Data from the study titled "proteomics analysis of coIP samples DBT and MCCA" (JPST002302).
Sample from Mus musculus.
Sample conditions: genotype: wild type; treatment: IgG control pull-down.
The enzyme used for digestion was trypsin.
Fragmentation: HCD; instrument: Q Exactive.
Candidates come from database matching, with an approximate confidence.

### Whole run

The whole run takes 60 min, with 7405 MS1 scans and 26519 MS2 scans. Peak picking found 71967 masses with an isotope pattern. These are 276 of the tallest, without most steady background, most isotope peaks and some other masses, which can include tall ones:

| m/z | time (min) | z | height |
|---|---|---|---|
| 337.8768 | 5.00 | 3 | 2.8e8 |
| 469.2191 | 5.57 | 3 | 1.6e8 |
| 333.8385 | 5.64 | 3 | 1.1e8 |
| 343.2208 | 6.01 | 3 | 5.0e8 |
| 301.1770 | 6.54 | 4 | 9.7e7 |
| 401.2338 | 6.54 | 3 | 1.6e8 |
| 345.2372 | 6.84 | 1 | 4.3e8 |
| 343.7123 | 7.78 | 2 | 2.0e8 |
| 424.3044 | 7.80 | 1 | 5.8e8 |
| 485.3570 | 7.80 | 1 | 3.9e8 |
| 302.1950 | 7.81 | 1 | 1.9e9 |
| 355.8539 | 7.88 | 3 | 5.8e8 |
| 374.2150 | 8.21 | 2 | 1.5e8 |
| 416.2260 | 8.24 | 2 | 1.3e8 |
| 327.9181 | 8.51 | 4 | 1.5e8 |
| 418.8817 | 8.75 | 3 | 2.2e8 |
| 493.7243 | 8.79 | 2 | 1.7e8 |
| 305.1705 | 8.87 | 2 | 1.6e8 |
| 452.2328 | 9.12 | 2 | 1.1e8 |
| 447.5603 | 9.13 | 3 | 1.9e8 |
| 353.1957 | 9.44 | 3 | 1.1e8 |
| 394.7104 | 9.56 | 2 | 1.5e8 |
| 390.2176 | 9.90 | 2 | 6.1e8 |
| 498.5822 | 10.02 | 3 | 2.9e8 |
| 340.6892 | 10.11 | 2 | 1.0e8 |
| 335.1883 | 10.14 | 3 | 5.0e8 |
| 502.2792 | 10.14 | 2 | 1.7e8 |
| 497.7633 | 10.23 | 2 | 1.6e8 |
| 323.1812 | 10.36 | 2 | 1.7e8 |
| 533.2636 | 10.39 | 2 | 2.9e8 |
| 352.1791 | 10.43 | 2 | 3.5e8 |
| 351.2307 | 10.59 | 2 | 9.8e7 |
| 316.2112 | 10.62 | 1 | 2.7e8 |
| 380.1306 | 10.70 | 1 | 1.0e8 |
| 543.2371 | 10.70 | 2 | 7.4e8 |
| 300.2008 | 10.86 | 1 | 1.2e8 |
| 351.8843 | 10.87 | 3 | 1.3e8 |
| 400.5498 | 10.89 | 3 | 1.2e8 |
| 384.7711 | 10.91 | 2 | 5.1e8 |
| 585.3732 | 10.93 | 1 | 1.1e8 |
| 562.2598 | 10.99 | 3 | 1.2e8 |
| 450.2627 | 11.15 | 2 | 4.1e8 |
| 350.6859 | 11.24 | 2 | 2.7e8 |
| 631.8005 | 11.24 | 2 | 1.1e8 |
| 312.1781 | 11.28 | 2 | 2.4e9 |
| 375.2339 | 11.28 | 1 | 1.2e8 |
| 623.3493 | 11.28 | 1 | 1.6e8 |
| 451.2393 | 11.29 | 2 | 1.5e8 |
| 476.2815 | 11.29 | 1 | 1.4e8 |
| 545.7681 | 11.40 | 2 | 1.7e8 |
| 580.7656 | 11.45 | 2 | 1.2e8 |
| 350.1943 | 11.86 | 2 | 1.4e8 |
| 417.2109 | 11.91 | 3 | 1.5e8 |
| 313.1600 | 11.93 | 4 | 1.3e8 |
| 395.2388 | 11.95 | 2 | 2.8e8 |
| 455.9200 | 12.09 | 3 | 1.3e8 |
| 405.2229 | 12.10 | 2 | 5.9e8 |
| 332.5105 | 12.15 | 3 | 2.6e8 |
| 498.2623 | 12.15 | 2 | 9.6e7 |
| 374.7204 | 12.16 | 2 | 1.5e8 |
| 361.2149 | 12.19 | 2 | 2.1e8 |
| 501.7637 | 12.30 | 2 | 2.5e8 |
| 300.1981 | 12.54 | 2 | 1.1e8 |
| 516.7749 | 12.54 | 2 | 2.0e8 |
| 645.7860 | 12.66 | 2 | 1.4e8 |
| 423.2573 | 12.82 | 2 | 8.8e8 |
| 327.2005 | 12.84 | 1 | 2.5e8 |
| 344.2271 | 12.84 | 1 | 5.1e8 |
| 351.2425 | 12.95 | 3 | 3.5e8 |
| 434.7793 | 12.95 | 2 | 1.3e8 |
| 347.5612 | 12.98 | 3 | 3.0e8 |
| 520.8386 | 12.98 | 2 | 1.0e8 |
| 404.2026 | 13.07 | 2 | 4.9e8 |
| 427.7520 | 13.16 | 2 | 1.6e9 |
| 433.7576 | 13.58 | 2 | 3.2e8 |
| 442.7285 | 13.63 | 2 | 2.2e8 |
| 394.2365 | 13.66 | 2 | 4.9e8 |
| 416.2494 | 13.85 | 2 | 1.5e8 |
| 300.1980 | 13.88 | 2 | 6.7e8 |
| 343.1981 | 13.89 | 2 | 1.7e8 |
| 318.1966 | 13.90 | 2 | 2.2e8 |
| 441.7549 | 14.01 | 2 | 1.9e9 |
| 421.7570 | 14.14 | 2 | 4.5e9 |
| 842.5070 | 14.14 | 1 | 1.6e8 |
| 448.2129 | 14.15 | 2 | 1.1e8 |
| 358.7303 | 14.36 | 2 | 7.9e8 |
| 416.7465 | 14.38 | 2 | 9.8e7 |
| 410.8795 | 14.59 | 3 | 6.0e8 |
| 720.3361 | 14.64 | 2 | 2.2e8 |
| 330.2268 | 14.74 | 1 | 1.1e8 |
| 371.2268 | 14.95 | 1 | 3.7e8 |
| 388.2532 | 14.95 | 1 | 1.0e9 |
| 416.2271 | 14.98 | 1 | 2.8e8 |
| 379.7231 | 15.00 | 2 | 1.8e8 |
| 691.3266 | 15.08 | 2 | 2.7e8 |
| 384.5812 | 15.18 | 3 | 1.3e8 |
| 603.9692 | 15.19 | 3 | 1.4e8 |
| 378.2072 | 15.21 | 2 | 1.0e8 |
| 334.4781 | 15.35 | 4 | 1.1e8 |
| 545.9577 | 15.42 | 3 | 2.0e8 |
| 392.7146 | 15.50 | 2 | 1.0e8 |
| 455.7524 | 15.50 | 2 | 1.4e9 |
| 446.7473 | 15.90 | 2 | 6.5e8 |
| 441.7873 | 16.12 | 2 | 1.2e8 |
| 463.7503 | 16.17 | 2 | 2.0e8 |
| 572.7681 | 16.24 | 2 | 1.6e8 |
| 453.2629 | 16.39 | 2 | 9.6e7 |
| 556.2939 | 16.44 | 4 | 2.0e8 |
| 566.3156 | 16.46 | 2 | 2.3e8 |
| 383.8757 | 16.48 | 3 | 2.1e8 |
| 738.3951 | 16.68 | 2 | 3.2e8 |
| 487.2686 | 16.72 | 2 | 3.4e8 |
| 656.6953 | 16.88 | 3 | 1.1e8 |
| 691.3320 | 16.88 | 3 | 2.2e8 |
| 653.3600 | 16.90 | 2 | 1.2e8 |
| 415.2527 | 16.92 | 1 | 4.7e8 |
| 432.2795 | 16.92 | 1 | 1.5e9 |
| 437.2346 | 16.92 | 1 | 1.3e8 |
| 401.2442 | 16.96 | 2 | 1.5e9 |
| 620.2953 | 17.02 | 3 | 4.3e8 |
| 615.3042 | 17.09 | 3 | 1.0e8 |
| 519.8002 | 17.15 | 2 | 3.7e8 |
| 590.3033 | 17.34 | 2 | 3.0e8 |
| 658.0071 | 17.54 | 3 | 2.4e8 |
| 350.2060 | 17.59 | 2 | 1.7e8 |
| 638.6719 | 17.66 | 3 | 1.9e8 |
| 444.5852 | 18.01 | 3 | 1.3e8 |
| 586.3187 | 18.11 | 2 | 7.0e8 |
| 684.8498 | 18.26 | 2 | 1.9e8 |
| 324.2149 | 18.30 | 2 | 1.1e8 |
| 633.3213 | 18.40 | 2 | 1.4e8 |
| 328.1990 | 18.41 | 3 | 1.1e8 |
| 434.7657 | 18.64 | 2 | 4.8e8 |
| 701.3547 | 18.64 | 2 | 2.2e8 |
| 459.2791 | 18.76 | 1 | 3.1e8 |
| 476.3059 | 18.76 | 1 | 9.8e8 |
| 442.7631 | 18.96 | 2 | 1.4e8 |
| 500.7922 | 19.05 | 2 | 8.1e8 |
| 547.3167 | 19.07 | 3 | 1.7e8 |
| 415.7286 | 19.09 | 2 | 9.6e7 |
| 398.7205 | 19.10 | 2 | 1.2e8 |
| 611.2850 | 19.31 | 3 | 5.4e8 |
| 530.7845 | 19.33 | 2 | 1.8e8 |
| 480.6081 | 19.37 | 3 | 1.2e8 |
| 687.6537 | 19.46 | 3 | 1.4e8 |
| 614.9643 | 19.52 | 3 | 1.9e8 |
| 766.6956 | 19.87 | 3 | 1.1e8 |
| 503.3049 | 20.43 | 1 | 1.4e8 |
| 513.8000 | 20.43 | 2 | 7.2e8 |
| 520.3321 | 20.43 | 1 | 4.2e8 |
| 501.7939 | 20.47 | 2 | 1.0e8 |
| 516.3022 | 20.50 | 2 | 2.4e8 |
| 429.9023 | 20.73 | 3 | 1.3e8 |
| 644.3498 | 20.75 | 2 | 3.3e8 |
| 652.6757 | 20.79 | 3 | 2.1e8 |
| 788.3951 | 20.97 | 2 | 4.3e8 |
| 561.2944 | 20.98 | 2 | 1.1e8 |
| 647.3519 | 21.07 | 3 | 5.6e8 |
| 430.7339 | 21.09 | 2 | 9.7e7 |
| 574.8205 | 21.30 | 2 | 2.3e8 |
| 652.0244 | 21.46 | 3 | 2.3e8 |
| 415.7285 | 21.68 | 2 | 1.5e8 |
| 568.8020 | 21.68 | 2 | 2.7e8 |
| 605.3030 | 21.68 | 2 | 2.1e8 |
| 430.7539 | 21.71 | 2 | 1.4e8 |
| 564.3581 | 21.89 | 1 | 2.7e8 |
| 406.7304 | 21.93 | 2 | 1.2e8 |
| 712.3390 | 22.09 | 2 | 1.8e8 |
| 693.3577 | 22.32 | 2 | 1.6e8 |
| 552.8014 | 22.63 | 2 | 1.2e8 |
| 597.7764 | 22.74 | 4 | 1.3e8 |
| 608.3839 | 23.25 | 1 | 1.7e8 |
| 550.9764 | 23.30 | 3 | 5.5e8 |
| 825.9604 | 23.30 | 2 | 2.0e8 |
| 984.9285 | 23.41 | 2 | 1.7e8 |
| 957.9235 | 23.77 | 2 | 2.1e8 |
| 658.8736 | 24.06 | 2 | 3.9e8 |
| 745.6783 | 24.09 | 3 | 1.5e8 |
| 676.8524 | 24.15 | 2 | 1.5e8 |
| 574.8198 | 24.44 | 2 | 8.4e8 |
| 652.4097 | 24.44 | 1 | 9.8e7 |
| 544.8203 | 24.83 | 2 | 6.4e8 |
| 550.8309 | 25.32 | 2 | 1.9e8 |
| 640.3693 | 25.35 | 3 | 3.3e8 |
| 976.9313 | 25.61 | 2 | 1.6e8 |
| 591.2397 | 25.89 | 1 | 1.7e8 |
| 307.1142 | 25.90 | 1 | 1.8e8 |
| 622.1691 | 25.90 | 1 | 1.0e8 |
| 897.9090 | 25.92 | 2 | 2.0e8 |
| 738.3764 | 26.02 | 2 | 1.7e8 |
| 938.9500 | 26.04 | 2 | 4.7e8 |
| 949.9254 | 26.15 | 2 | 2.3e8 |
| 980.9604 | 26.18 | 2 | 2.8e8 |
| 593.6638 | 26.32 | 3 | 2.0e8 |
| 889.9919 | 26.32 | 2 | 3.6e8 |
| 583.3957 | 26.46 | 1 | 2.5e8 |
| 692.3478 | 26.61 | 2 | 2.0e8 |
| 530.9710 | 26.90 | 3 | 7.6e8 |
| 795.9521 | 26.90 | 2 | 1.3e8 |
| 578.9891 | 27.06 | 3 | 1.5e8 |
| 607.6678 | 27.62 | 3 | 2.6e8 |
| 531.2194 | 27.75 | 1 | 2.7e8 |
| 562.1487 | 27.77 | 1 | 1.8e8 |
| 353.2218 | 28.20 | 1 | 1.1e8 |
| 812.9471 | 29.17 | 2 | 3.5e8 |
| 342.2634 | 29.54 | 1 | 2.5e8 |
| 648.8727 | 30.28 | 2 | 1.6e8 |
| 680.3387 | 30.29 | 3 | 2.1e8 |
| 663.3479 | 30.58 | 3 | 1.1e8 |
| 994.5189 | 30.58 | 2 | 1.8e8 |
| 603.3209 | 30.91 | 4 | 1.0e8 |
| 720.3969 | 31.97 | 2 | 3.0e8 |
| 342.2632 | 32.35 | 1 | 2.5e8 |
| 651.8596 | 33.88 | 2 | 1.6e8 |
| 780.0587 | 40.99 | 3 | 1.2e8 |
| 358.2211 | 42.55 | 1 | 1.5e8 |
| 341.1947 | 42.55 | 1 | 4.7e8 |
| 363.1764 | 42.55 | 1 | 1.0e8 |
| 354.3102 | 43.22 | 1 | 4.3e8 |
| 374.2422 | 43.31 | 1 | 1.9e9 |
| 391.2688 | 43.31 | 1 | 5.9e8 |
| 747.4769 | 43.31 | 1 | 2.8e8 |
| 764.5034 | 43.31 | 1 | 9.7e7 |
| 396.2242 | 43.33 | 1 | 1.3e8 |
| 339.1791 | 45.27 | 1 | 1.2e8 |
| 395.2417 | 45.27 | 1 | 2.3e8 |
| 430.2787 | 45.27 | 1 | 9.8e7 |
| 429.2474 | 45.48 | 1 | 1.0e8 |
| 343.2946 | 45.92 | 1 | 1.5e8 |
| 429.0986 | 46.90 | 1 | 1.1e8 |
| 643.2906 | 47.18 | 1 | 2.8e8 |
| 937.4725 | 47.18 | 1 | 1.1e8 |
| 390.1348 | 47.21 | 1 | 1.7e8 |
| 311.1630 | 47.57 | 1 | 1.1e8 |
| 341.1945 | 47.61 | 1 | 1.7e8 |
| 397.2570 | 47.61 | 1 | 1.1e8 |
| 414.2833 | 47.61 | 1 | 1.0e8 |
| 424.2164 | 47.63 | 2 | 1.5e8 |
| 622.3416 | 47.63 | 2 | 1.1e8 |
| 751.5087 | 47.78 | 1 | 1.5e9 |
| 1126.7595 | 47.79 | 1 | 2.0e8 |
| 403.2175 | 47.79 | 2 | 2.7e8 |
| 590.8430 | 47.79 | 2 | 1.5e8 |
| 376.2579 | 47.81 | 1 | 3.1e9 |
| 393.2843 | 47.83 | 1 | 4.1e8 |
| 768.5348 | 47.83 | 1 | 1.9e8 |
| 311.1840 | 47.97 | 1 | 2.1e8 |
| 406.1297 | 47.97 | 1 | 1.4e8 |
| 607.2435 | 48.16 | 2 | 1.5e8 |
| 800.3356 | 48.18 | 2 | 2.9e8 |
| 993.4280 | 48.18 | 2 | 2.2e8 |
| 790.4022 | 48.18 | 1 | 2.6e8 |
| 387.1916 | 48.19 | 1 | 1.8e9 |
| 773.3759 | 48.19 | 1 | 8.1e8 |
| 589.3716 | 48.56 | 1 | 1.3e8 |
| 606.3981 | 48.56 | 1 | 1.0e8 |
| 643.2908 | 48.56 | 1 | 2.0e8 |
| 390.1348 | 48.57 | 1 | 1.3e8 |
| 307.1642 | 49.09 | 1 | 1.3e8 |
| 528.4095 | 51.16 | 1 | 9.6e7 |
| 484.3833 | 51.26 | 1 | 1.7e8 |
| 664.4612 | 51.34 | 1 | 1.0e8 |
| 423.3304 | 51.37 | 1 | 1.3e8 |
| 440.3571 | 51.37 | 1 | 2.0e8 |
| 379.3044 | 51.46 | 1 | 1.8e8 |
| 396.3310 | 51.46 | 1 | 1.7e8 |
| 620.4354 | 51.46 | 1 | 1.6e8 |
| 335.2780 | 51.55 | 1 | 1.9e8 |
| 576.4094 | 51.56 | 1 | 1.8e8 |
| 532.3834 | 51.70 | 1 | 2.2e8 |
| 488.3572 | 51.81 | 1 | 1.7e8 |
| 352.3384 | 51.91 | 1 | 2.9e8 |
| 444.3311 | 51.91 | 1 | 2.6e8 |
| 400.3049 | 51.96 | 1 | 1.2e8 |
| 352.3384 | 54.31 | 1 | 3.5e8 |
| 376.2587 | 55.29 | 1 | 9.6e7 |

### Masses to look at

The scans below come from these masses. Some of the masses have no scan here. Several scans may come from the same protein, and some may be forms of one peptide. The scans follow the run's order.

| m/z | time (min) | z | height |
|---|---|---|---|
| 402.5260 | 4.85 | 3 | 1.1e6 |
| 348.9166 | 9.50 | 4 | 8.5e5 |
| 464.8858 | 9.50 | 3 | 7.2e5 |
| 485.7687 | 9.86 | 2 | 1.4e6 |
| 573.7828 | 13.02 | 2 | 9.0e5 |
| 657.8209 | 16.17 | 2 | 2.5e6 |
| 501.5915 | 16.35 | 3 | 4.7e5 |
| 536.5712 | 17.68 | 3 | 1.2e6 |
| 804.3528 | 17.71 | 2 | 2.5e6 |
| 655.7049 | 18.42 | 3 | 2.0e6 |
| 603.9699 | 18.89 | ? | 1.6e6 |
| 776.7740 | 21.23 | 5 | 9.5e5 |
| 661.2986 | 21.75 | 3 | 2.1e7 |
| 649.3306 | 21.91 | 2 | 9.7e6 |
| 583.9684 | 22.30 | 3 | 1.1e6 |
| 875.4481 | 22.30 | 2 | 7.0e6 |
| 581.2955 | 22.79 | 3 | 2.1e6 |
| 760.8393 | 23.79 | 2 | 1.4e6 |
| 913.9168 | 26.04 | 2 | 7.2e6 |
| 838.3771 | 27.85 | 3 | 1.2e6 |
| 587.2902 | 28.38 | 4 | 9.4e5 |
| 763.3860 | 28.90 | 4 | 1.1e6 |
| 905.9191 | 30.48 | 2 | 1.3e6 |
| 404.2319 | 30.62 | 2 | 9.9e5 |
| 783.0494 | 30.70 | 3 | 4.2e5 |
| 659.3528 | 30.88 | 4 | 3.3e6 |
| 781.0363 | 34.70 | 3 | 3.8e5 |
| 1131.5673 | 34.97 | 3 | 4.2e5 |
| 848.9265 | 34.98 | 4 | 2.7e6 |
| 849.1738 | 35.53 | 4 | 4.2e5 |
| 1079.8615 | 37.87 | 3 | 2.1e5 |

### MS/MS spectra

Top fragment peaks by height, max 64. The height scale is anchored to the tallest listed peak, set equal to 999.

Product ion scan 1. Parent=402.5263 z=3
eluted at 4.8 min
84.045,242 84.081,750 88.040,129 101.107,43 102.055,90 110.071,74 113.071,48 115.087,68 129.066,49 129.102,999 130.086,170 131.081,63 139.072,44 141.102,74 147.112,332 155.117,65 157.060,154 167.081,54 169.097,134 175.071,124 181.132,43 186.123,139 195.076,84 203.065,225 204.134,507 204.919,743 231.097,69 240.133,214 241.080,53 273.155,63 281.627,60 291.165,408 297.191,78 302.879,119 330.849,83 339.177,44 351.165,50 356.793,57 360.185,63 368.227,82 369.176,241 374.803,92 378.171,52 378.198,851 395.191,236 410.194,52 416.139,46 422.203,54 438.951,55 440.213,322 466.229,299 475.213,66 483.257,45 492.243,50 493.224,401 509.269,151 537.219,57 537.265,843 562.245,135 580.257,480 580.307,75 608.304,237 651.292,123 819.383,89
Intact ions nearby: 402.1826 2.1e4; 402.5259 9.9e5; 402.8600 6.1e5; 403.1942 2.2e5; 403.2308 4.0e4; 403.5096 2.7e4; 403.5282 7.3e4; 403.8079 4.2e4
Shortlist:
1. EEKPAASDSSGK (confidence 99%)
Source protein: TFG protein (Tfg, Q9Z1A1)
Peak annotations: 84.05 imm(E-H2O), 84.08 imm(K-NH3), 88.04 imm(D), 101.11 imm(K), 102.06 a1, 129.10 y1-H2O, 130.09 y1-NH3, 141.10 internal PA-CO, 147.11 y1, 157.06 internal SS-H2O, 169.10 internal PA, 175.07 internal SS, 186.12 y2-H2O, 203.07 internal SD, 204.13 y2, 231.10 a2, 240.13 internal PAA, 241.08 b2-H2O, 273.16 y3-H2O, 281.63 y6-H2O^2, 291.17 y3, 297.19 internal KPA, 360.19 y4-H2O, 368.23 internal KPAA, 369.18 b3-H2O, 378.20 y4, 410.19 y9^2, 466.23 b4-H2O, 475.21 y5-H2O, 493.22 y5, 537.27 b5-H2O, 562.25 y6-H2O, 580.26 y6, 608.30 b6-H2O, 651.29 y7, 819.38 y9

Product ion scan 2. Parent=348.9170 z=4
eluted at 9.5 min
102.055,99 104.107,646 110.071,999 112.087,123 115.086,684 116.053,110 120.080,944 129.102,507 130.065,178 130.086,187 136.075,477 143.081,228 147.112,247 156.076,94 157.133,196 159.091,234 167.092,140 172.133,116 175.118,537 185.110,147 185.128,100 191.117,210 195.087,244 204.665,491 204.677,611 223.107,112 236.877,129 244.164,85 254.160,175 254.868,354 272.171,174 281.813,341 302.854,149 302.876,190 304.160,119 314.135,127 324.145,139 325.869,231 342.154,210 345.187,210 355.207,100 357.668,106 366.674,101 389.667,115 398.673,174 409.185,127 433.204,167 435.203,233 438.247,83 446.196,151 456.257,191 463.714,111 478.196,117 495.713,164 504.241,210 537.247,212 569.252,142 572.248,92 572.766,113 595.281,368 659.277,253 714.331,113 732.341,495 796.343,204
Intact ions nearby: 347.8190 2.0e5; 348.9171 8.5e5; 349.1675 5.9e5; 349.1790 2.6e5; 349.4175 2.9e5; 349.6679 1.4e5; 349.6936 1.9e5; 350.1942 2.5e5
Shortlist:
1. IAAFGHHSYSM[Oxidation]R (confidence 99%)
Source protein: Long-chain fatty acid transport protein 1 (Slc27a1, Q60714)
Peak annotations: 110.07 imm(H), 112.09 imm(R-NH3), 120.08 imm(F), 136.08 imm(Y), 157.13 a2, 175.12 y1, 185.13 b2, 342.15 internal FGH, 345.19 y3-CH4SO, 366.67 y6-CH4SO^2, 389.67 y6-H2O^2, 398.67 y6^2, 409.19 y3, 463.71 y8-CH4SO^2, 495.71 y8^2, 537.25 y9-CH4SO^2, 569.25 y9^2, 572.25 y4, 595.28 y5-CH4SO, 659.28 y5, 732.34 y6-CH4SO, 796.34 y6

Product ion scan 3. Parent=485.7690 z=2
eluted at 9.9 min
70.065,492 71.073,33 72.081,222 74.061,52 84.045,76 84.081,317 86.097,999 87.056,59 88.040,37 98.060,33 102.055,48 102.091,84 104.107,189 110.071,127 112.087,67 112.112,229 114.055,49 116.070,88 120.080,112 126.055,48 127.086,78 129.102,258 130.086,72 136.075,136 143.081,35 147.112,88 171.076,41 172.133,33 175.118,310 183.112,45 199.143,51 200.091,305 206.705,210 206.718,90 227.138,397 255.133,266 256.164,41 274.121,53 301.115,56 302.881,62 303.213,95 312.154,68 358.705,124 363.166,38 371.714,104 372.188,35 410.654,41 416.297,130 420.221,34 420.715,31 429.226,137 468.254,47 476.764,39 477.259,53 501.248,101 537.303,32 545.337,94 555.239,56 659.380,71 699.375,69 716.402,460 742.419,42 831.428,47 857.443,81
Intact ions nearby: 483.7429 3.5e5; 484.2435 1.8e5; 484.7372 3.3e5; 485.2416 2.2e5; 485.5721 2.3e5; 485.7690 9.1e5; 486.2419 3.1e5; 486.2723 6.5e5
Shortlist:
1. [Delta:H(2)C(2)]-LDGNEIKR (confidence 55%)
Source protein: Fibromodulin (Fmod, P50608), if the peptide is right
Peak annotations: 84.05 imm(E-H2O), 84.08 imm(K-NH3), 86.10 imm(L/I), 87.06 imm(N), 88.04 imm(D), 102.06 imm(E), 112.09 imm(R-NH3), 112.11 a1, 175.12 y1, 227.14 a2, 255.13 b2, 301.12 internal GNE, 303.21 y2, 312.15 b3, 358.71 y6^2, 416.30 y3, 476.76 p-H2O^2, 477.26 p-NH3^2, 545.34 y4, 555.24 b5, 659.38 y5, 699.38 y6-NH3, 716.40 y6, 831.43 y7

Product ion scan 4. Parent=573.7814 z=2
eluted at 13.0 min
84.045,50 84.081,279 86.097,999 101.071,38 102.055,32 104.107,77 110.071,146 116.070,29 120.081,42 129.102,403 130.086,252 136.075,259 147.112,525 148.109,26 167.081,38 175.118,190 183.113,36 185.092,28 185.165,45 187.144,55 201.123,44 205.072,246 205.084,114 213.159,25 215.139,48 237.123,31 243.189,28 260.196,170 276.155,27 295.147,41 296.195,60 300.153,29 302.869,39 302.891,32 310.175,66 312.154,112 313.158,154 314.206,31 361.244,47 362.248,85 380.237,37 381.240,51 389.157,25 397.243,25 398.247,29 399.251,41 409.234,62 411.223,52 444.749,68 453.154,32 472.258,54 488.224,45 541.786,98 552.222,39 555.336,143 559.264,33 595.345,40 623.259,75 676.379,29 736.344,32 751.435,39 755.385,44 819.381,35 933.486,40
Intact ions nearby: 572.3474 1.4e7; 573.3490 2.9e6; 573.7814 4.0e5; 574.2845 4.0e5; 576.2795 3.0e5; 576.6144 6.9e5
Shortlist:
1. [Gln->pyro-Glu]-QM[Oxidation]HGVAITYK (confidence 99%)
Source protein: Interferon-induced, double-stranded RNA-activated protein kinase (Eif2ak2, Q03963)
Peak annotations: 84.05 a1, 84.08 imm(K-NH3), 86.10 imm(L/I), 101.07 imm(Q), 110.07 imm(H), 129.10 y1-H2O, 130.09 y1-NH3, 136.08 imm(Y), 147.11 y1, 187.14 internal IT-CO, 215.14 internal IT, 310.18 y2, 389.16 b4-CH4SO, 411.22 y3, 444.75 y8^2, 453.15 b4, 488.22 b5-CH4SO, 541.79 p-CH4SO^2, 552.22 b5, 559.26 b6-CH4SO, 595.35 y5, 623.26 b6, 736.34 b7, 751.44 y7, 819.38 b8-H2O

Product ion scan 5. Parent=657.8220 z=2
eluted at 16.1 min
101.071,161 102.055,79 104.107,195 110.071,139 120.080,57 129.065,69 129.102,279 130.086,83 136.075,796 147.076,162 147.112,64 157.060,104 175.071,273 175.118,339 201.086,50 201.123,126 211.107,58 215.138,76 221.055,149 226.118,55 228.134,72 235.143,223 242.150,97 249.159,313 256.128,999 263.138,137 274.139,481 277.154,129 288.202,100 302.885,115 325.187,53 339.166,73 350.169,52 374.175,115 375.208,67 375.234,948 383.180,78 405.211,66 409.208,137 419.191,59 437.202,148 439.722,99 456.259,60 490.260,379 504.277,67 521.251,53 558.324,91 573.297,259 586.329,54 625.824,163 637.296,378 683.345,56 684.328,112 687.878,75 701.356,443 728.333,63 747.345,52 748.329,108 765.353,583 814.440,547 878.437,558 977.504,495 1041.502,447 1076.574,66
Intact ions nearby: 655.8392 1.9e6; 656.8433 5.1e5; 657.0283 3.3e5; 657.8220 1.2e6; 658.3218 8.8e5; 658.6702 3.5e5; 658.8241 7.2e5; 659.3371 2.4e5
Shortlist:
1. SSVYLQM[Oxidation]N[Deamidated]SLR (confidence 99%)
Source protein: Immunoglobulin heavy variable 6-6 (Ighv6-6, A0A075B5T3)
Peak annotations: 101.07 imm(Q), 136.08 imm(Y), 147.08 a2, 157.06 b2-H2O, 175.07 b2, 175.12 y1, 201.12 internal SL, 235.14 internal VY-CO, 242.15 internal LQ, 249.16 internal YL-CO, 256.13 b3-H2O, 263.14 internal VY, 274.14 b3, 277.15 internal YL, 288.20 y2, 350.17 internal SVY, 374.18 y6-H2O^2, 375.23 y3, 383.18 y6^2, 405.21 internal YLQ, 409.21 a4, 419.19 b4-H2O, 437.20 b4, 439.72 y7^2, 490.26 y4, 504.28 internal VYLQ, 521.25 y8^2, 573.30 y5-CH4SO, 625.82 p-CH4SO^2, 637.30 y5, 701.36 y6-CH4SO, 747.35 y6-H2O, 748.33 y6-NH3, 765.35 y6, 814.44 y7-CH4SO, 878.44 y7, 977.50 y8-CH4SO, 1041.50 y8, 1076.57 y9-CH4SO

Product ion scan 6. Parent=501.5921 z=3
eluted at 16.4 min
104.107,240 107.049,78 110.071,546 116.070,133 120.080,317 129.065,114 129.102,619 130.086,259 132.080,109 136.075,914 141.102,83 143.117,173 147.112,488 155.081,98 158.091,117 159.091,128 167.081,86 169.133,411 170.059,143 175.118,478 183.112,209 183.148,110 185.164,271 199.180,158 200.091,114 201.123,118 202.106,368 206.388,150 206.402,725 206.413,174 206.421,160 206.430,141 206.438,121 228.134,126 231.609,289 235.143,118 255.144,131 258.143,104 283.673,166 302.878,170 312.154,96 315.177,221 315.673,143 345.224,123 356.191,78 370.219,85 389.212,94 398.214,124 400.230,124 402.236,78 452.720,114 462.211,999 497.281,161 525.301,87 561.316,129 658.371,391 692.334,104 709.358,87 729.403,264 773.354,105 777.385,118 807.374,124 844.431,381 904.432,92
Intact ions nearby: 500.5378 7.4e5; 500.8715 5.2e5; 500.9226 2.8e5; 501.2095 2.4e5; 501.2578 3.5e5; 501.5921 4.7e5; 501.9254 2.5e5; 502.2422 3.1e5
Shortlist:
1. RSAM[Oxidation]PVDAPLC[Carbamidomethyl]LR picked at isotope +1 (confidence 99%)
Source protein: Fibromodulin (Fmod, P50608)
Peak annotations: 158.09 b3^2, 175.12 y1, 231.61 b4^2, 312.15 internal PVD, 315.18 b3, 398.21 b4-CH4SO, 462.21 b4, 561.32 y4, 658.37 y5, 709.36 b7-CH4SO, 729.40 y6, 773.35 b7, 844.43 y7

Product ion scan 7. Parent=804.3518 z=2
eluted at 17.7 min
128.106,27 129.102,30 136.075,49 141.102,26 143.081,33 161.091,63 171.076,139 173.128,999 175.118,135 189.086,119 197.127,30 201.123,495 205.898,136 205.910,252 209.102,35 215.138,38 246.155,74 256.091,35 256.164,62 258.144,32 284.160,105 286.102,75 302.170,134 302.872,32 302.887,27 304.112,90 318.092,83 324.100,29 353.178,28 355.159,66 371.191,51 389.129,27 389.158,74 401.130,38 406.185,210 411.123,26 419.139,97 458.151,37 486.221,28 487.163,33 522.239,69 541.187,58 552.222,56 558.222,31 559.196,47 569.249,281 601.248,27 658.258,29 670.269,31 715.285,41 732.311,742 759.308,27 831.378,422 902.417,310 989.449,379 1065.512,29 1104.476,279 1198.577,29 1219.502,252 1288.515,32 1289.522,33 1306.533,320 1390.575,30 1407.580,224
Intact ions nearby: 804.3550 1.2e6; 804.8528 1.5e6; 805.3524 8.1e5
Shortlist:
1. SLTSDDSAVYYC[Carbamidomethyl]AR (confidence 99%)
Source protein: Igh protein (Igh, Q58E61)
Peak annotations: 136.08 imm(Y), 161.09 internal TS-CO, 171.08 internal TS-H2O, 173.13 a2, 175.12 y1, 189.09 internal TS, 197.13 internal LT-H2O, 201.12 b2, 215.14 internal LT, 246.16 y2, 258.14 internal SAV, 284.16 b3-H2O, 286.10 internal TSD-H2O, 302.17 b3, 304.11 internal TSD, 318.09 internal SDD, 324.10 internal YC[Carbamidomethyl], 371.19 b4-H2O, 389.13 internal DDSA, 389.16 y3-NH3, 406.19 y3, 419.14 internal TSDD, 486.22 b5-H2O, 487.16 internal YYC[Carbamidomethyl], 552.22 y4-NH3, 569.25 y4, 601.25 b6-H2O, 715.29 y5-NH3, 732.31 y5, 759.31 b8-H2O, 831.38 y6, 902.42 y7, 989.45 y8, 1104.48 y9, 1219.50 y10, 1288.52 y11-H2O, 1289.52 y11-H2O isotope, 1306.53 y11, 1407.58 y12

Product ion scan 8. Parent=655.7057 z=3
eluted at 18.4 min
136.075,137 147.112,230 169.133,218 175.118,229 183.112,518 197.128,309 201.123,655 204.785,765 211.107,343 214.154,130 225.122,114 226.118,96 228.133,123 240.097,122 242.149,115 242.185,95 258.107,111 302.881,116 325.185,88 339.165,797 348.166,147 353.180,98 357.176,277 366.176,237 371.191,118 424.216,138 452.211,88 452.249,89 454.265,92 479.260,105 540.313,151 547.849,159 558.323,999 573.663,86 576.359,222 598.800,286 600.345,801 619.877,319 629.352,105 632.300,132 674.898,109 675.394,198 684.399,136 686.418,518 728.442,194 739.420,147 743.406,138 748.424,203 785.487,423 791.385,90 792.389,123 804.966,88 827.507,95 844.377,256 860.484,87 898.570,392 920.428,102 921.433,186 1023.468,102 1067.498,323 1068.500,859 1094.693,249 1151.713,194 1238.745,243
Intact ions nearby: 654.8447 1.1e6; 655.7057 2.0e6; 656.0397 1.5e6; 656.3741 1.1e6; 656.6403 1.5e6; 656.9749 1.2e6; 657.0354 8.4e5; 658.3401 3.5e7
Shortlist:
1. EVQLQESGPVLVKPGASVK (confidence 75%)
Peak annotations: 147.11 y1, 169.13 internal PV-CO, 197.13 internal PV, 201.12 a2, 211.11 b2-H2O, 214.15 internal QL-CO, 226.12 internal PGA, 228.13 internal VQ, 240.10 internal QE-H2O, 242.15 internal QL, 258.11 internal QE, 339.17 b3-H2O, 353.18 internal LQE-H2O, 357.18 b3, 371.19 internal LQE, 452.25 b4-H2O, 540.31 y6-H2O, 547.85 y11^2, 558.32 y6, 576.36 y12^2, 619.88 y13^2, 675.39 y14-H2O^2, 684.40 y14^2, 686.42 y7, 739.42 y15-H2O^2, 748.42 y15^2, 785.49 y8, 804.97 y16^2, 898.57 y9, 1094.69 y11, 1151.71 y12, 1238.75 y13

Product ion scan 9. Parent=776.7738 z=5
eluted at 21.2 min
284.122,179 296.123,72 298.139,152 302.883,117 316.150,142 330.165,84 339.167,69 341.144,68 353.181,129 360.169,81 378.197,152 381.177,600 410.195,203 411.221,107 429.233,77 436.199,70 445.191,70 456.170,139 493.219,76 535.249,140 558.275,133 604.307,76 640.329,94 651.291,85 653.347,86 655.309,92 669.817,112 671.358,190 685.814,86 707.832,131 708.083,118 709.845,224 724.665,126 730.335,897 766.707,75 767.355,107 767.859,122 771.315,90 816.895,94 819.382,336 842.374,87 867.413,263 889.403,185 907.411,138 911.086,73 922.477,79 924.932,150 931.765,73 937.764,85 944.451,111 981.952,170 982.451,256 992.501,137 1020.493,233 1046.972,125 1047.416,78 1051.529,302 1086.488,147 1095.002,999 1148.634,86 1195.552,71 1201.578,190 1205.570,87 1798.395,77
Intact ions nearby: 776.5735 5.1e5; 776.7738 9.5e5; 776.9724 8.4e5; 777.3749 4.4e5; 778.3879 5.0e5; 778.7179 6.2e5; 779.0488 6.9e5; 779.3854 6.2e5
Shortlist:
1. LLDSLEPPGEPGPSTSIPENDTVDGREEKPAASDSSGK picked at isotope +1 (confidence 90%)
Source protein: TFG protein (Tfg, Q9Z1A1)
Peak annotations: 284.12 internal PGE, 298.14 internal LDS-H2O, 316.15 internal LDS, 330.17 internal SLE, 339.17 internal PGPS, 341.14 internal PEN, 378.20 y4, 381.18 internal EPPG, 410.20 y9^2, 411.22 b4-H2O, 429.23 b4, 445.19 internal DSLE, 456.17 internal PEND, 493.22 y5, 535.25 internal PPGEPG, 651.29 y7, 653.35 b6-H2O, 671.36 b6, 709.85 y14^2, 730.34 y21^3, 767.36 y15^2, 767.86 y15^2 isotope, 816.90 y16^2, 819.38 y9, 867.41 y17^2, 911.09 y27^3, 922.48 b9, 924.93 y18^2, 981.95 y19^2, 982.45 y19^2 isotope, 1051.53 b10, 1086.49 y21-NH3^2, 1095.00 y21^2, 1205.57 y12

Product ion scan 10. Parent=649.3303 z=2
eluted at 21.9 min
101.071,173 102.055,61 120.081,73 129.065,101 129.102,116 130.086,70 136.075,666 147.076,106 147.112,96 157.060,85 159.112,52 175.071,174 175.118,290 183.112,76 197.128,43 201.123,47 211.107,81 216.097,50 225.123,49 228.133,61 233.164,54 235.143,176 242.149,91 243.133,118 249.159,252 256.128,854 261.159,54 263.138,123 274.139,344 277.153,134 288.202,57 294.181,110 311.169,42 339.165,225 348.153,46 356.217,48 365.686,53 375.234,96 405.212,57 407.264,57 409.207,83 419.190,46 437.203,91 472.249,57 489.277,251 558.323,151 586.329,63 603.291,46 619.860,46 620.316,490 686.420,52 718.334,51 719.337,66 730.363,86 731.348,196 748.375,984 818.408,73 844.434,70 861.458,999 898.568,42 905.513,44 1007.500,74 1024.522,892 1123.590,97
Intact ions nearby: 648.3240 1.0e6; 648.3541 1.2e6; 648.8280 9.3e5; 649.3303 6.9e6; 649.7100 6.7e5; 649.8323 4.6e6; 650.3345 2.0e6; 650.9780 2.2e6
Against scan 5, this peptide measures about 16.98 Da lighter. Recurring here: scan 5's b2, b3, b4, y1, y2 and y3. Shifted by that mass: scan 5's y5 to 620.32, y6 to 748.38, y7 to 861.46, y8 to 1024.52.
Shortlist:
1. SSVYLQMNSLR (confidence 99%)
Source protein: Immunoglobulin heavy variable 6-6 (Ighv6-6, A0A075B5T3)
Peak annotations: 101.07 imm(Q), 136.08 imm(Y), 147.08 a2, 157.06 b2-H2O, 175.07 b2, 175.12 y1, 183.11 internal SL-H2O, 201.12 internal SL, 235.14 internal VY-CO, 242.15 internal LQ, 249.16 internal YL-CO, 256.13 b3-H2O, 263.14 internal VY, 274.14 b3, 277.15 internal YL, 288.20 y2, 365.69 y6-H2O^2, 375.23 y3, 405.21 internal YLQ, 409.21 a4, 419.19 b4-H2O, 437.20 b4, 472.25 y4-NH3, 489.28 y4, 603.29 y5-NH3, 620.32 y5, 730.36 y6-H2O, 731.35 y6-NH3, 748.38 y6, 844.43 y7-NH3, 861.46 y7, 1007.50 y8-NH3, 1024.52 y8, 1123.59 y9

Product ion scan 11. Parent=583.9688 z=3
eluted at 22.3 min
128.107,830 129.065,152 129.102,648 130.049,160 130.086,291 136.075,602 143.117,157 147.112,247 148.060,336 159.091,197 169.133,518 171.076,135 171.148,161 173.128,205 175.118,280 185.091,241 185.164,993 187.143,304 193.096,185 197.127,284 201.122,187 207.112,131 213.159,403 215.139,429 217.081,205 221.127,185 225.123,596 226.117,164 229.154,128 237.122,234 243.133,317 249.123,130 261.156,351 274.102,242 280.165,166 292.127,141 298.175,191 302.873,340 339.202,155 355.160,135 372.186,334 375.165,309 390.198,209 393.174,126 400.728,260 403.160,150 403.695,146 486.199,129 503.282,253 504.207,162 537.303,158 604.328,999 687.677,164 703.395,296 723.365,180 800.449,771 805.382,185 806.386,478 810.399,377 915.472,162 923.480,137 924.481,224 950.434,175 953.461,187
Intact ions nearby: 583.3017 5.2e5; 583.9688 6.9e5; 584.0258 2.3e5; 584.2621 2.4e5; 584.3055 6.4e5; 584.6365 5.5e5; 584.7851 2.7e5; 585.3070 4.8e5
Shortlist:
1. LVESGFTTDPVTIENK (confidence 99%)
Source protein: Immunoglobulin heavy constant mu (Ighm, P01872)
Peak annotations: 129.10 y1-H2O, 130.09 y1-NH3, 147.11 y1, 185.16 a2, 213.16 b2, 261.16 y2, 274.10 internal ESG, 280.17 internal PVT-H2O, 292.13 internal SGF, 298.18 internal PVT, 372.19 y3-H2O, 390.20 y3, 393.17 internal SGFT, 400.73 y7^2, 503.28 y4, 604.33 y5, 703.40 y6, 800.45 y7, 810.40 y15-NH3^2, 915.47 y8, 950.43 b9

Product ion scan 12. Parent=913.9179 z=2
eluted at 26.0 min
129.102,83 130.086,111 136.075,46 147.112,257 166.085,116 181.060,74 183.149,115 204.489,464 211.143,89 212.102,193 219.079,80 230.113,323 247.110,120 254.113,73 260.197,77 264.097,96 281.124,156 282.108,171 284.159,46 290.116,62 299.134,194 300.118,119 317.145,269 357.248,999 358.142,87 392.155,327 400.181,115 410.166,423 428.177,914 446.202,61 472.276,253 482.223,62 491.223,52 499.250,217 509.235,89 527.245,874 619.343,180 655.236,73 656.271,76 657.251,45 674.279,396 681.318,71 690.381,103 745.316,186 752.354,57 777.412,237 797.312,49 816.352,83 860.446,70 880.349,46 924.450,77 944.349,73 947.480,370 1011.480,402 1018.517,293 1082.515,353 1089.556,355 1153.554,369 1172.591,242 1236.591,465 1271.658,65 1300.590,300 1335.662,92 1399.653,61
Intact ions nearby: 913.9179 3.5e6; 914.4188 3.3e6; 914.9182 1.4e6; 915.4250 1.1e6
Shortlist:
1. [Gln->pyro-Glu]-QSTQVM[Oxidation]AASM[Oxidation]SAFDPLK (confidence 99%)
Source protein: TFG protein (Tfg, Q9Z1A1)
Peak annotations: 129.10 y1-H2O, 130.09 y1-NH3, 147.11 y1, 181.06 b2-H2O, 183.15 internal PL-CO, 211.14 internal PL, 212.10 internal TQ-H2O, 219.08 internal M[Oxidation]A, 230.11 internal TQ, 247.11 internal VM[Oxidation], 260.20 y2, 282.11 b3-H2O, 290.12 internal M[Oxidation]AA, 299.13 internal STQ-H2O, 300.12 b3, 317.15 internal STQ, 357.25 y3, 400.18 a4, 410.17 b4-H2O, 428.18 b4, 446.20 internal QVM[Oxidation]A, 472.28 y4, 499.25 a5, 509.24 b5-H2O, 527.25 b5, 619.34 y5, 656.27 b6-H2O, 657.25 b6-NH3, 674.28 b6, 681.32 b7-CH4SO, 690.38 y6, 745.32 b7, 752.35 b8-CH4SO, 777.41 y7, 816.35 b8, 860.45 y8-CH4SO, 924.45 y8, 947.48 y9-CH4SO, 1011.48 y9, 1018.52 y10-CH4SO, 1082.52 y10, 1089.56 y11-CH4SO, 1153.55 y11, 1236.59 y12-CH4SO, 1300.59 y12, 1335.66 y13-CH4SO, 1399.65 y13

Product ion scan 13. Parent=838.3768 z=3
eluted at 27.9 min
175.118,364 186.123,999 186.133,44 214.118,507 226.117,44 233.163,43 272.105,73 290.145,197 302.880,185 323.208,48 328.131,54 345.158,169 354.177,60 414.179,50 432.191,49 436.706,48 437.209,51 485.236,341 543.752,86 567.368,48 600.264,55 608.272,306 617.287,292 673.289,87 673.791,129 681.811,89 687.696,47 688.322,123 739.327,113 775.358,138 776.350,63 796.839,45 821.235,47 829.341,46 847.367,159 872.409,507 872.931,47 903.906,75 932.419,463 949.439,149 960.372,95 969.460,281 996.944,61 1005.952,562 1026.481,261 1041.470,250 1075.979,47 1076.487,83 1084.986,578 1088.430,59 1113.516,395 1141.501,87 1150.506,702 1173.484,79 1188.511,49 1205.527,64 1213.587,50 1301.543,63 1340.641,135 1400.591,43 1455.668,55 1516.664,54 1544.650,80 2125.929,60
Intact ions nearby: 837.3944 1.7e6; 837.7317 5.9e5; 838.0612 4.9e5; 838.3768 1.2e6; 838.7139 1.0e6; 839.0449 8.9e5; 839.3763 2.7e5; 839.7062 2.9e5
Shortlist:
1. NVMSAFGLTDDQVSGPPSAPTEDR plus a sodium ion in place of a proton (+21.982 Da), site not determined (confidence 90%)
Source protein: TFG protein (Tfg, Q9Z1A1)
Peak annotations: 175.12 y1, 186.12 a2, 214.12 b2, 290.15 y2, 328.13 b3-NH3, 345.16 b3, 414.18 b4-H2O, 432.19 b4, 436.71 y8^2, 437.21 y8^2 isotope, 485.24 y9^2, 600.26 y5-NH3, 617.29 y5, 688.32 y6, 739.33 y14^2, 775.36 y7, 796.84 y15^2, 847.37 y16^2, 872.41 y8, 903.91 y17^2, 932.42 y18^2, 969.46 y9, 996.94 y19-H2O^2, 1005.95 y19^2, 1026.48 y10, 1041.47 y20^2, 1075.98 y21-H2O^2, 1076.49 y21-H2O^2 isotope, 1084.99 y21^2, 1113.52 y11, 1141.50 y22-H2O^2, 1150.51 y22^2, 1173.48 b11, 1301.54 b12, 1340.64 y13, 1516.66 a15, 1544.65 b15

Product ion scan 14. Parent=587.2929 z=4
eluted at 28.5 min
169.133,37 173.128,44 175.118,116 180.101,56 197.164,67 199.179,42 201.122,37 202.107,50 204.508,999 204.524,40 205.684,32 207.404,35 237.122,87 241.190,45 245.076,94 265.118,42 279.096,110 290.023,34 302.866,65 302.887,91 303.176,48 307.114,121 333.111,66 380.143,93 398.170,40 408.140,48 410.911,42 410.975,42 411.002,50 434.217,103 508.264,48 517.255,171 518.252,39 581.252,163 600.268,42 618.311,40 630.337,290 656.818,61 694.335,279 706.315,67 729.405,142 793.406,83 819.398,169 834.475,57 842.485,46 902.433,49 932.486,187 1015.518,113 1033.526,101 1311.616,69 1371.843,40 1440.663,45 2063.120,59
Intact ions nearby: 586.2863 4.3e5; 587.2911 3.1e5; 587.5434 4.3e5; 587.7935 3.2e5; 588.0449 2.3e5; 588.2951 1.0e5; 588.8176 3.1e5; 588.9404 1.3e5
Shortlist:
1. IPIHNEDITYDELVLM[Oxidation]MQR (confidence 95%)
Source protein: TFG protein (Tfg, Q9Z1A1)
Peak annotations: 175.12 y1, 303.18 y2, 380.14 internal TYD, 408.14 internal YDE, 434.22 y3, 508.26 b9-H2O^2, 517.26 y4-CH4SO, 581.25 y4, 630.34 y5-CH4SO, 694.34 y5, 706.32 internal PIHNED, 729.41 y6-CH4SO, 793.41 y6, 819.40 b7, 842.49 y7-CH4SO, 932.49 b8, 1015.52 b9-H2O, 1033.53 b9, 1311.62 b11, 1440.66 b12

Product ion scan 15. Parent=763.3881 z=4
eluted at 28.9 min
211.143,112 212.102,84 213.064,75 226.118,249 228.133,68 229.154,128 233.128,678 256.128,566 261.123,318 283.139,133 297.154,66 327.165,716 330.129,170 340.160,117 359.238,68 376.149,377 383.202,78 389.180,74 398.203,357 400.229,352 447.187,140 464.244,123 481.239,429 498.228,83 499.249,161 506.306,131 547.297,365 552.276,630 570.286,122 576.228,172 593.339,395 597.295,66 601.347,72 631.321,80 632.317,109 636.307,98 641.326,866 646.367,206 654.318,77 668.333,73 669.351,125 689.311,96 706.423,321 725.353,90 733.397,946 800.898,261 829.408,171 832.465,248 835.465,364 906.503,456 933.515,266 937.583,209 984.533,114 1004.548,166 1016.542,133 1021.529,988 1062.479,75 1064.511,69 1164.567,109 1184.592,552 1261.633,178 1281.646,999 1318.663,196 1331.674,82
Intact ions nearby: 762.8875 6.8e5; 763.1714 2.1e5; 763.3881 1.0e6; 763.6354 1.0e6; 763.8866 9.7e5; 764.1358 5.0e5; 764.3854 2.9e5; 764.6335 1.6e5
Shortlist:
1. [Acetyl]-AAAAATAVGPGAGSAGVAGPGGAGPC[Carbamidomethyl]ATVSVFPGAR (confidence 90%)
Source protein: Histone-arginine methyltransferase CARM1 (Carm1, Q9WVG6)
Peak annotations: 212.10 internal GPG, 226.12 internal PGA, 228.13 a3, 256.13 b3, 283.14 internal GPGA, 327.17 b4, 340.16 internal PGGAG, 383.20 y4-NH3, 398.20 b5, 400.23 y4, 481.24 b6-H2O, 499.25 b6, 547.30 y5, 552.28 b7-H2O, 570.29 b7, 631.32 y12^2, 646.37 y6, 669.35 b8, 733.40 y7, 800.90 y17^2, 829.41 y18^2, 832.47 y8, 933.52 y9, 1004.55 y10, 1261.63 y12, 1318.66 y13
Likely co-fragmented peptide: GSVPYDAELSFALR/2 at m/z 762.89, with 359.24 y3, 506.31 y4, 593.34 y5, 706.42 y6, 835.47 y7, 906.50 y8, 1021.53 y9, 1184.59 y10, 1281.65 y11

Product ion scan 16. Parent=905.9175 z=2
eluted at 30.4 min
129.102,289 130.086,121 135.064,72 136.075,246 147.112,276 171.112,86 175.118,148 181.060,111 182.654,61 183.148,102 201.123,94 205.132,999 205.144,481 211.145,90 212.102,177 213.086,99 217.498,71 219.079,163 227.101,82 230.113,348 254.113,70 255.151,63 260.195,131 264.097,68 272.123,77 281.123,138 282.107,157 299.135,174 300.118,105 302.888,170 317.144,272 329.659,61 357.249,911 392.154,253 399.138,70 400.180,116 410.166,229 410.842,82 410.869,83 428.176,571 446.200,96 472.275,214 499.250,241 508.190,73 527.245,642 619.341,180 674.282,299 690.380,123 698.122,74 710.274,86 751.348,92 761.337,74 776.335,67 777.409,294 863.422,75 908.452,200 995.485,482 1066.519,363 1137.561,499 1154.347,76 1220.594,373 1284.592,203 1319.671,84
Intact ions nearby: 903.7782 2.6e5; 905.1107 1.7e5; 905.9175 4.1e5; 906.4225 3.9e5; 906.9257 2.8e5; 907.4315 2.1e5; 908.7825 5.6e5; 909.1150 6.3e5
Relative to scan 12, the neutral mass is about 16.00 Da lighter. Recurring here: scan 12's b6, y1, y2, y3, y4, y5, y6 and y7. Moved by the same mass: scan 12's y8 to 908.45, y9 to 995.49, y10 to 1066.52, y11 to 1137.56, y12 to 1284.59.
Shortlist:
1. [Gln->pyro-Glu]-QSTQVM[Oxidation]AASMSAFDPLK (confidence 99%)
Source protein: TFG protein (Tfg, Q9Z1A1)
Peak annotations: 129.10 y1-H2O, 130.09 y1-NH3, 147.11 y1, 181.06 b2-H2O, 183.15 internal PL-CO, 211.15 internal PL, 212.10 internal TQ-H2O, 213.09 internal DP, 219.08 internal M[Oxidation]A, 230.11 internal TQ, 260.20 y2, 272.12 a3, 282.11 b3-H2O, 299.14 internal STQ-H2O, 300.12 b3, 317.14 internal STQ, 357.25 y3, 400.18 a4, 410.17 b4-H2O, 428.18 b4, 472.28 y4, 499.25 a5, 527.25 b5, 619.34 y5, 674.28 b6, 690.38 y6, 777.41 y7, 908.45 y8, 995.49 y9, 1066.52 y10, 1137.56 y11, 1220.59 y12-CH4SO, 1284.59 y12, 1319.67 y13-CH4SO

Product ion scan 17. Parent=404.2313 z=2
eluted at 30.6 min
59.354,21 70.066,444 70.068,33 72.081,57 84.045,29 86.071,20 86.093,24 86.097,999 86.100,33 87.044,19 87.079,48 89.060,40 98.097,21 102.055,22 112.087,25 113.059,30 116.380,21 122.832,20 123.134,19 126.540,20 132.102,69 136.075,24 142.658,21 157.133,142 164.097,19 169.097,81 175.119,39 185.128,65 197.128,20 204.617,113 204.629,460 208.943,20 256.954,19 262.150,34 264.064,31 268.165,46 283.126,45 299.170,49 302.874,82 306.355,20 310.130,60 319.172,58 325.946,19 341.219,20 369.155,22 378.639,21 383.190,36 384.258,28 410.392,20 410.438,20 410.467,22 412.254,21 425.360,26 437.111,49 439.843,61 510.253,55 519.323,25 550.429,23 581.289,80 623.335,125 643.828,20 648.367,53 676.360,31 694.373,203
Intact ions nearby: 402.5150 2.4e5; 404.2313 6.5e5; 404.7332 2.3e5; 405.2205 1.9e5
Shortlist:
1. LANLIEI with a sodium ion in place of a proton (+21.982 Da); the site is not settled (confidence 90%)
Source protein: Fibromodulin (Fmod, P50608) (or a close relative)
Peak annotations: 86.10 imm(L/I), 132.10 y1, 157.13 a2, 185.13 b2, 283.13 y2, 299.17 b3, 341.22 internal NLI, 384.26 a4, 412.25 b4, 623.34 y5, 648.37 a6, 676.36 b6, 694.37 y6

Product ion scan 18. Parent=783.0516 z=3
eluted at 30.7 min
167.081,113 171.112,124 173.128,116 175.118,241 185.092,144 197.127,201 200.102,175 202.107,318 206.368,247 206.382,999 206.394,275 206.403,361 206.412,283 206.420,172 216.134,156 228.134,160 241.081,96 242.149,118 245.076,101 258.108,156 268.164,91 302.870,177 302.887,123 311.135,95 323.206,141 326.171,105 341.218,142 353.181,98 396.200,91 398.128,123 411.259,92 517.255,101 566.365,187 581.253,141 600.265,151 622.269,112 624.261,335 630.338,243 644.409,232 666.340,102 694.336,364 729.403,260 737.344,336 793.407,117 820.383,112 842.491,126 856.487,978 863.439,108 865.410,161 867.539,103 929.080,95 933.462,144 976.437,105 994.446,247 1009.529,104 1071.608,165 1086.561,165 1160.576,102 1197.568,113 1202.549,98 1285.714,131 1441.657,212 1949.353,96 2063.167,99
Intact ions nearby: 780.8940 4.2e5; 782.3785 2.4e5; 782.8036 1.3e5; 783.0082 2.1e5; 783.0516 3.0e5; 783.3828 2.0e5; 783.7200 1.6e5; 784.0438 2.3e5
Shortlist:
1. IPIHN[Deamidated]EDITYDELVLMM[Oxidation]QR (confidence 50%)
2. IPIHN[Deamidated]EDITYDELVLM[Oxidation]MQR (confidence 35%)
Source protein: TFG protein (Tfg, Q9Z1A1)
Peak annotations under the best match: 175.12 y1, 353.18 b6^2, 517.26 y4-CH4SO, 581.25 y4, 630.34 y5-CH4SO, 694.34 y5, 729.40 y6-CH4SO, 793.41 y6, 820.38 b7, 842.49 y7-CH4SO, 933.46 b8, 1086.56 y9-CH4SO, 1197.57 b10, 1441.66 b12

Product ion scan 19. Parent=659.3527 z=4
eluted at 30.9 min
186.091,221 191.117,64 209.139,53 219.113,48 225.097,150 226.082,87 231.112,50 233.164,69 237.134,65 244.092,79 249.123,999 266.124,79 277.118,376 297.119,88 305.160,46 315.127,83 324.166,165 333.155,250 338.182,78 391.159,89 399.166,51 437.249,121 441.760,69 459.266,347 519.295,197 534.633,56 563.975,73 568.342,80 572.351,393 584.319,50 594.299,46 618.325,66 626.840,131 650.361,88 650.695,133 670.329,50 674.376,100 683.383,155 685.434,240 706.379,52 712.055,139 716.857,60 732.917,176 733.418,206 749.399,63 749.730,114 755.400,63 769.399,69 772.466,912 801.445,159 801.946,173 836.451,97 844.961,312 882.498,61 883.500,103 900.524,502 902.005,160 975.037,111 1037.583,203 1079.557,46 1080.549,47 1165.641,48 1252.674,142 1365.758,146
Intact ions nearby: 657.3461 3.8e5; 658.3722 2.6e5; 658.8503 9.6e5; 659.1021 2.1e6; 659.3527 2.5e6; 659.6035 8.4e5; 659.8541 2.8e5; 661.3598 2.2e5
Shortlist:
1. AGKDIRPSDIAQITSTPTSSM[Oxidation]LTVK picked at isotope +1 (confidence 55%)
2. AGKDIRPSDIAQITSTP[Oxidation]TSSMLTVK picked at isotope +1 (confidence 5%)
Source protein: Titin (Ttn, A2ASS6), if the peptide is right
Peak annotations under the best match: 626.84 b12^2, 674.38 b13-H2O^2, 683.38 b13^2, 755.40 y14^2, 1252.67 b12, 1365.76 b13

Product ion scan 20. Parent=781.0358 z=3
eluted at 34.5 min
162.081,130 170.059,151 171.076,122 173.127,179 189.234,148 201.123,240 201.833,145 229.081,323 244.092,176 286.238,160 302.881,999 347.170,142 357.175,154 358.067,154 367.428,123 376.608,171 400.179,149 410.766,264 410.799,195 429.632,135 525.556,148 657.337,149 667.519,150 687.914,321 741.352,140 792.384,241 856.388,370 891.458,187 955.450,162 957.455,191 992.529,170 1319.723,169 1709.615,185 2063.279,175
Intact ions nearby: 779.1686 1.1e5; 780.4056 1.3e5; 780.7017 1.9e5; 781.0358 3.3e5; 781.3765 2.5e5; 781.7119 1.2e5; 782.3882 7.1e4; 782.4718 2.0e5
Shortlist:
1. INEFSISSFC[Carbamidomethyl]TVVDVM[Oxidation]NFSK picked at isotope +1 (confidence 60%)
Source protein: Fibromodulin (Fmod, P50608), if the peptide is right
Peak annotations: 357.18 b3, 741.35 y6, 792.38 y7-CH4SO, 856.39 y7, 891.46 y8-CH4SO, 955.45 y8

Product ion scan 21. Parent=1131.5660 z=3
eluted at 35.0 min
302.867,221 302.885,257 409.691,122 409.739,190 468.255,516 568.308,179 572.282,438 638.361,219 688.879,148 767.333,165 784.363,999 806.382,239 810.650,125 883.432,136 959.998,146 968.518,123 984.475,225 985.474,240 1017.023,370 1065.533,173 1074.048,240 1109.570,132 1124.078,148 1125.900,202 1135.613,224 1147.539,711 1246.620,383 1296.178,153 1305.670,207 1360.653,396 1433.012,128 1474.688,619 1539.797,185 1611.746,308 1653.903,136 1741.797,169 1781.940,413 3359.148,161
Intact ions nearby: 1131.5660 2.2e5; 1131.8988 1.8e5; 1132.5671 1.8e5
Shortlist:
1. RVPDGLPSALEQLYLEHNNVYTVPDSYFR (confidence 99%)
Source protein: Fibromodulin (Fmod, P50608)
Peak annotations: 468.26 b4, 568.31 b11^2, 572.28 y4, 638.36 b6, 688.88 b13^2, 767.33 y6-NH3, 784.36 y6, 806.38 y13^2, 883.43 y7, 960.00 b17^2, 984.48 y8, 985.47 y8 isotope, 1017.02 b18^2, 1074.05 b19^2, 1125.90 p-NH3^3, 1135.61 b11, 1147.54 y9, 1246.62 y10, 1296.18 b23-H2O^2, 1360.65 y11, 1474.69 y12, 1539.80 b14, 1611.75 y13, 1781.94 b16

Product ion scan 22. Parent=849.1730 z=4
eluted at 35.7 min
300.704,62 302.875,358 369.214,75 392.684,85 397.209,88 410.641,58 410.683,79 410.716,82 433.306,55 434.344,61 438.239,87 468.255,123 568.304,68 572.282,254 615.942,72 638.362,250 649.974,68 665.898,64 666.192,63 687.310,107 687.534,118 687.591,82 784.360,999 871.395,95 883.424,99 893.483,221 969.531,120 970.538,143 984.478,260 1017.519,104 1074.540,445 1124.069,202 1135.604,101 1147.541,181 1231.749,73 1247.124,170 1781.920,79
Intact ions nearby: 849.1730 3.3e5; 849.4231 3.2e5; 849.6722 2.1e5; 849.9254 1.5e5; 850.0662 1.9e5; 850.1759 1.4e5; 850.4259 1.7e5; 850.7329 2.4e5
Compared with scan 21, the neutral mass is about 0.99 Da heavier. Shared peaks include that scan's b6, b11, b11^2, y4, y6, y7, y8 and y9. Moved by the same mass, divided by the ion's charge: scan 21's b18^2 to 1017.52, b19^2 to 1074.54.
Shortlist:
1. RVPDGLPSALEQLYLEHN[Deamidated]NVYTVPDSYFR (confidence 60%)
2. RVPDGLPSALEQLYLEHNN[Deamidated]VYTVPDSYFR (confidence 25%)
3. RVPDGLPSALEQ[Deamidated]LYLEHNNVYTVPDSYFR (confidence 10%)
Source protein: Fibromodulin (Fmod, P50608)
Peak annotations under the best match: 369.21 internal LPSA, 392.68 y6^2, 438.24 b9-H2O^2, 468.26 b4, 568.30 b11^2, 572.28 y4, 638.36 b6, 687.31 y5, 784.36 y6, 871.40 y14^2, 883.42 y7, 893.48 b9, 984.48 y8, 1017.52 b18^2, 1074.54 b19^2, 1124.07 b20^2, 1135.60 b11, 1147.54 y9, 1247.12 b22-H2O^2

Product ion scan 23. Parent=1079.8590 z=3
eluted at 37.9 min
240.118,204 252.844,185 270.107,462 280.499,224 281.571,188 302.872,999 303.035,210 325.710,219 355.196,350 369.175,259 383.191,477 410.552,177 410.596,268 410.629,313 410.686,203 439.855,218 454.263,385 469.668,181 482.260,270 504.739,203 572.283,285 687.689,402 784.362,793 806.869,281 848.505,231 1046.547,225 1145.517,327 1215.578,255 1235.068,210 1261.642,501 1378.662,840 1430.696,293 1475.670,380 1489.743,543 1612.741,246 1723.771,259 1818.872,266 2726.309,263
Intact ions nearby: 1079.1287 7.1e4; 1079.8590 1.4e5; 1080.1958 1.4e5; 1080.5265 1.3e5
Shortlist:
1. VPDGLPSALEQLYLEHNN[Deamidated]VYTVPDSYFR (confidence 30%)
2. VPDGLPSALEQLYLEHN[Deamidated]NVYTVPDSYFR (confidence 25%)
Source protein: Fibromodulin (Fmod, P50608), if the peptide is right
Peak annotations under the best match: 270.11 internal PDG, 355.20 internal GLPS, 369.18 b4, 383.19 internal PDGL, 454.26 a5, 482.26 b5, 572.28 y4, 784.36 y6, 806.87 y13^2, 1378.66 y23^2, 1475.67 y12, 1612.74 y13, 1723.77 y14-H2O

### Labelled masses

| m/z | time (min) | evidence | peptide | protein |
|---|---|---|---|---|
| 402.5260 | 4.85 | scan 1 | EEKPAASDSSGK | Tfg |
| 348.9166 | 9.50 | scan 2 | IAAFGHHSYSM[Oxidation]R | Slc27a1 |
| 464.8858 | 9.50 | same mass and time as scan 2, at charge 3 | IAAFGHHSYSM[Oxidation]R | Slc27a1 |
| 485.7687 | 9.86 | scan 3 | [Delta:H(2)C(2)]-LDGNEIKR (uncertain) | Fmod, if the peptide is right |
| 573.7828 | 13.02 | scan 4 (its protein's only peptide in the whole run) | [Gln->pyro-Glu]-QM[Oxidation]HGVAITYK | Eif2ak2 (rests on one peptide) |
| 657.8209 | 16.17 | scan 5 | SSVYLQM[Oxidation]N[Deamidated]SLR | Ighv6-6 |
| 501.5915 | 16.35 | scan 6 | RSAM[Oxidation]PVDAPLC[Carbamidomethyl]LR picked at isotope +1 | Fmod |
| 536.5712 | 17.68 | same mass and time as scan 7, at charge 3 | SLTSDDSAVYYC[Carbamidomethyl]AR | Igh |
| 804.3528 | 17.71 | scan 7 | SLTSDDSAVYYC[Carbamidomethyl]AR | Igh |
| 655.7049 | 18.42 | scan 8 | EVQLQESGPVLVKPGASVK (uncertain) | - |
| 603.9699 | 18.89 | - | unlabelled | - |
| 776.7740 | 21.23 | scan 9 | LLDSLEPPGEPGPSTSIPENDTVDGREEKPAASDSSGK picked at isotope +1 | Tfg |
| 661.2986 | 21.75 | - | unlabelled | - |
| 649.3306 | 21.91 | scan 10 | SSVYLQMNSLR | Ighv6-6 |
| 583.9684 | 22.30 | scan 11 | LVESGFTTDPVTIENK | Ighm |
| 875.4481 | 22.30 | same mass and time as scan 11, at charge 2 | LVESGFTTDPVTIENK | Ighm |
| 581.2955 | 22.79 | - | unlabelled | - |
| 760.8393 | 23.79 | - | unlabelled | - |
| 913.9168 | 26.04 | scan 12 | [Gln->pyro-Glu]-QSTQVM[Oxidation]AASM[Oxidation]SAFDPLK | Tfg |
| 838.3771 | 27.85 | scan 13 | NVMSAFGLTDDQVSGPPSAPTEDR plus a sodium ion in place of a proton (+21.982 Da), site not determined | Tfg |
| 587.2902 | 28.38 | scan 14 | IPIHNEDITYDELVLM[Oxidation]MQR | Tfg |
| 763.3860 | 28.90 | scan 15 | [Acetyl]-AAAAATAVGPGAGSAGVAGPGGAGPC[Carbamidomethyl]ATVSVFPGAR | Carm1 |
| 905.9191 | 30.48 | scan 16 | [Gln->pyro-Glu]-QSTQVM[Oxidation]AASMSAFDPLK | Tfg |
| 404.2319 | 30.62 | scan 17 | LANLIEI with a sodium ion in place of a proton (+21.982 Da); the site is not settled | Fmod (or a close relative) |
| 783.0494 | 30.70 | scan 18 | IPIHN[Deamidated]EDITYDELVLMM[Oxidation]QR (site uncertain) | Tfg |
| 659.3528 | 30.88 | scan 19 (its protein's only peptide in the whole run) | AGKDIRPSDIAQITSTPTSSM[Oxidation]LTVK picked at isotope +1 (uncertain) | Ttn, if the peptide is right (rests on one peptide) |
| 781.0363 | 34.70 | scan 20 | INEFSISSFC[Carbamidomethyl]TVVDVM[Oxidation]NFSK picked at isotope +1 (uncertain) | Fmod, if the peptide is right |
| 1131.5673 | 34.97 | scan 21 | RVPDGLPSALEQLYLEHNNVYTVPDSYFR | Fmod |
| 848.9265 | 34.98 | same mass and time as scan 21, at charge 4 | RVPDGLPSALEQLYLEHNNVYTVPDSYFR | Fmod |
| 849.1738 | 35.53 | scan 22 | RVPDGLPSALEQLYLEHN[Deamidated]NVYTVPDSYFR (site uncertain) | Fmod |
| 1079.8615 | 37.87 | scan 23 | VPDGLPSALEQLYLEHNN[Deamidated]VYTVPDSYFR (only a guess) | Fmod, if the peptide is right |

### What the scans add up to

- Scans 1, 9, 12, 13, 14, 16 and 18: 5 peptides of TFG protein (Tfg, Q9Z1A1). These scans cover residues 24-42, 119-173 and 181-204 of its 397 residues.
- Scans 6, 17, 21 and 22: 3 peptides of Fibromodulin (Fmod, P50608). These scans cover residues 237-265 and 357-376 of its 376 residues. 1 of the peptides could also come from a close relative. Scans 3, 20 and 23 may belong here too.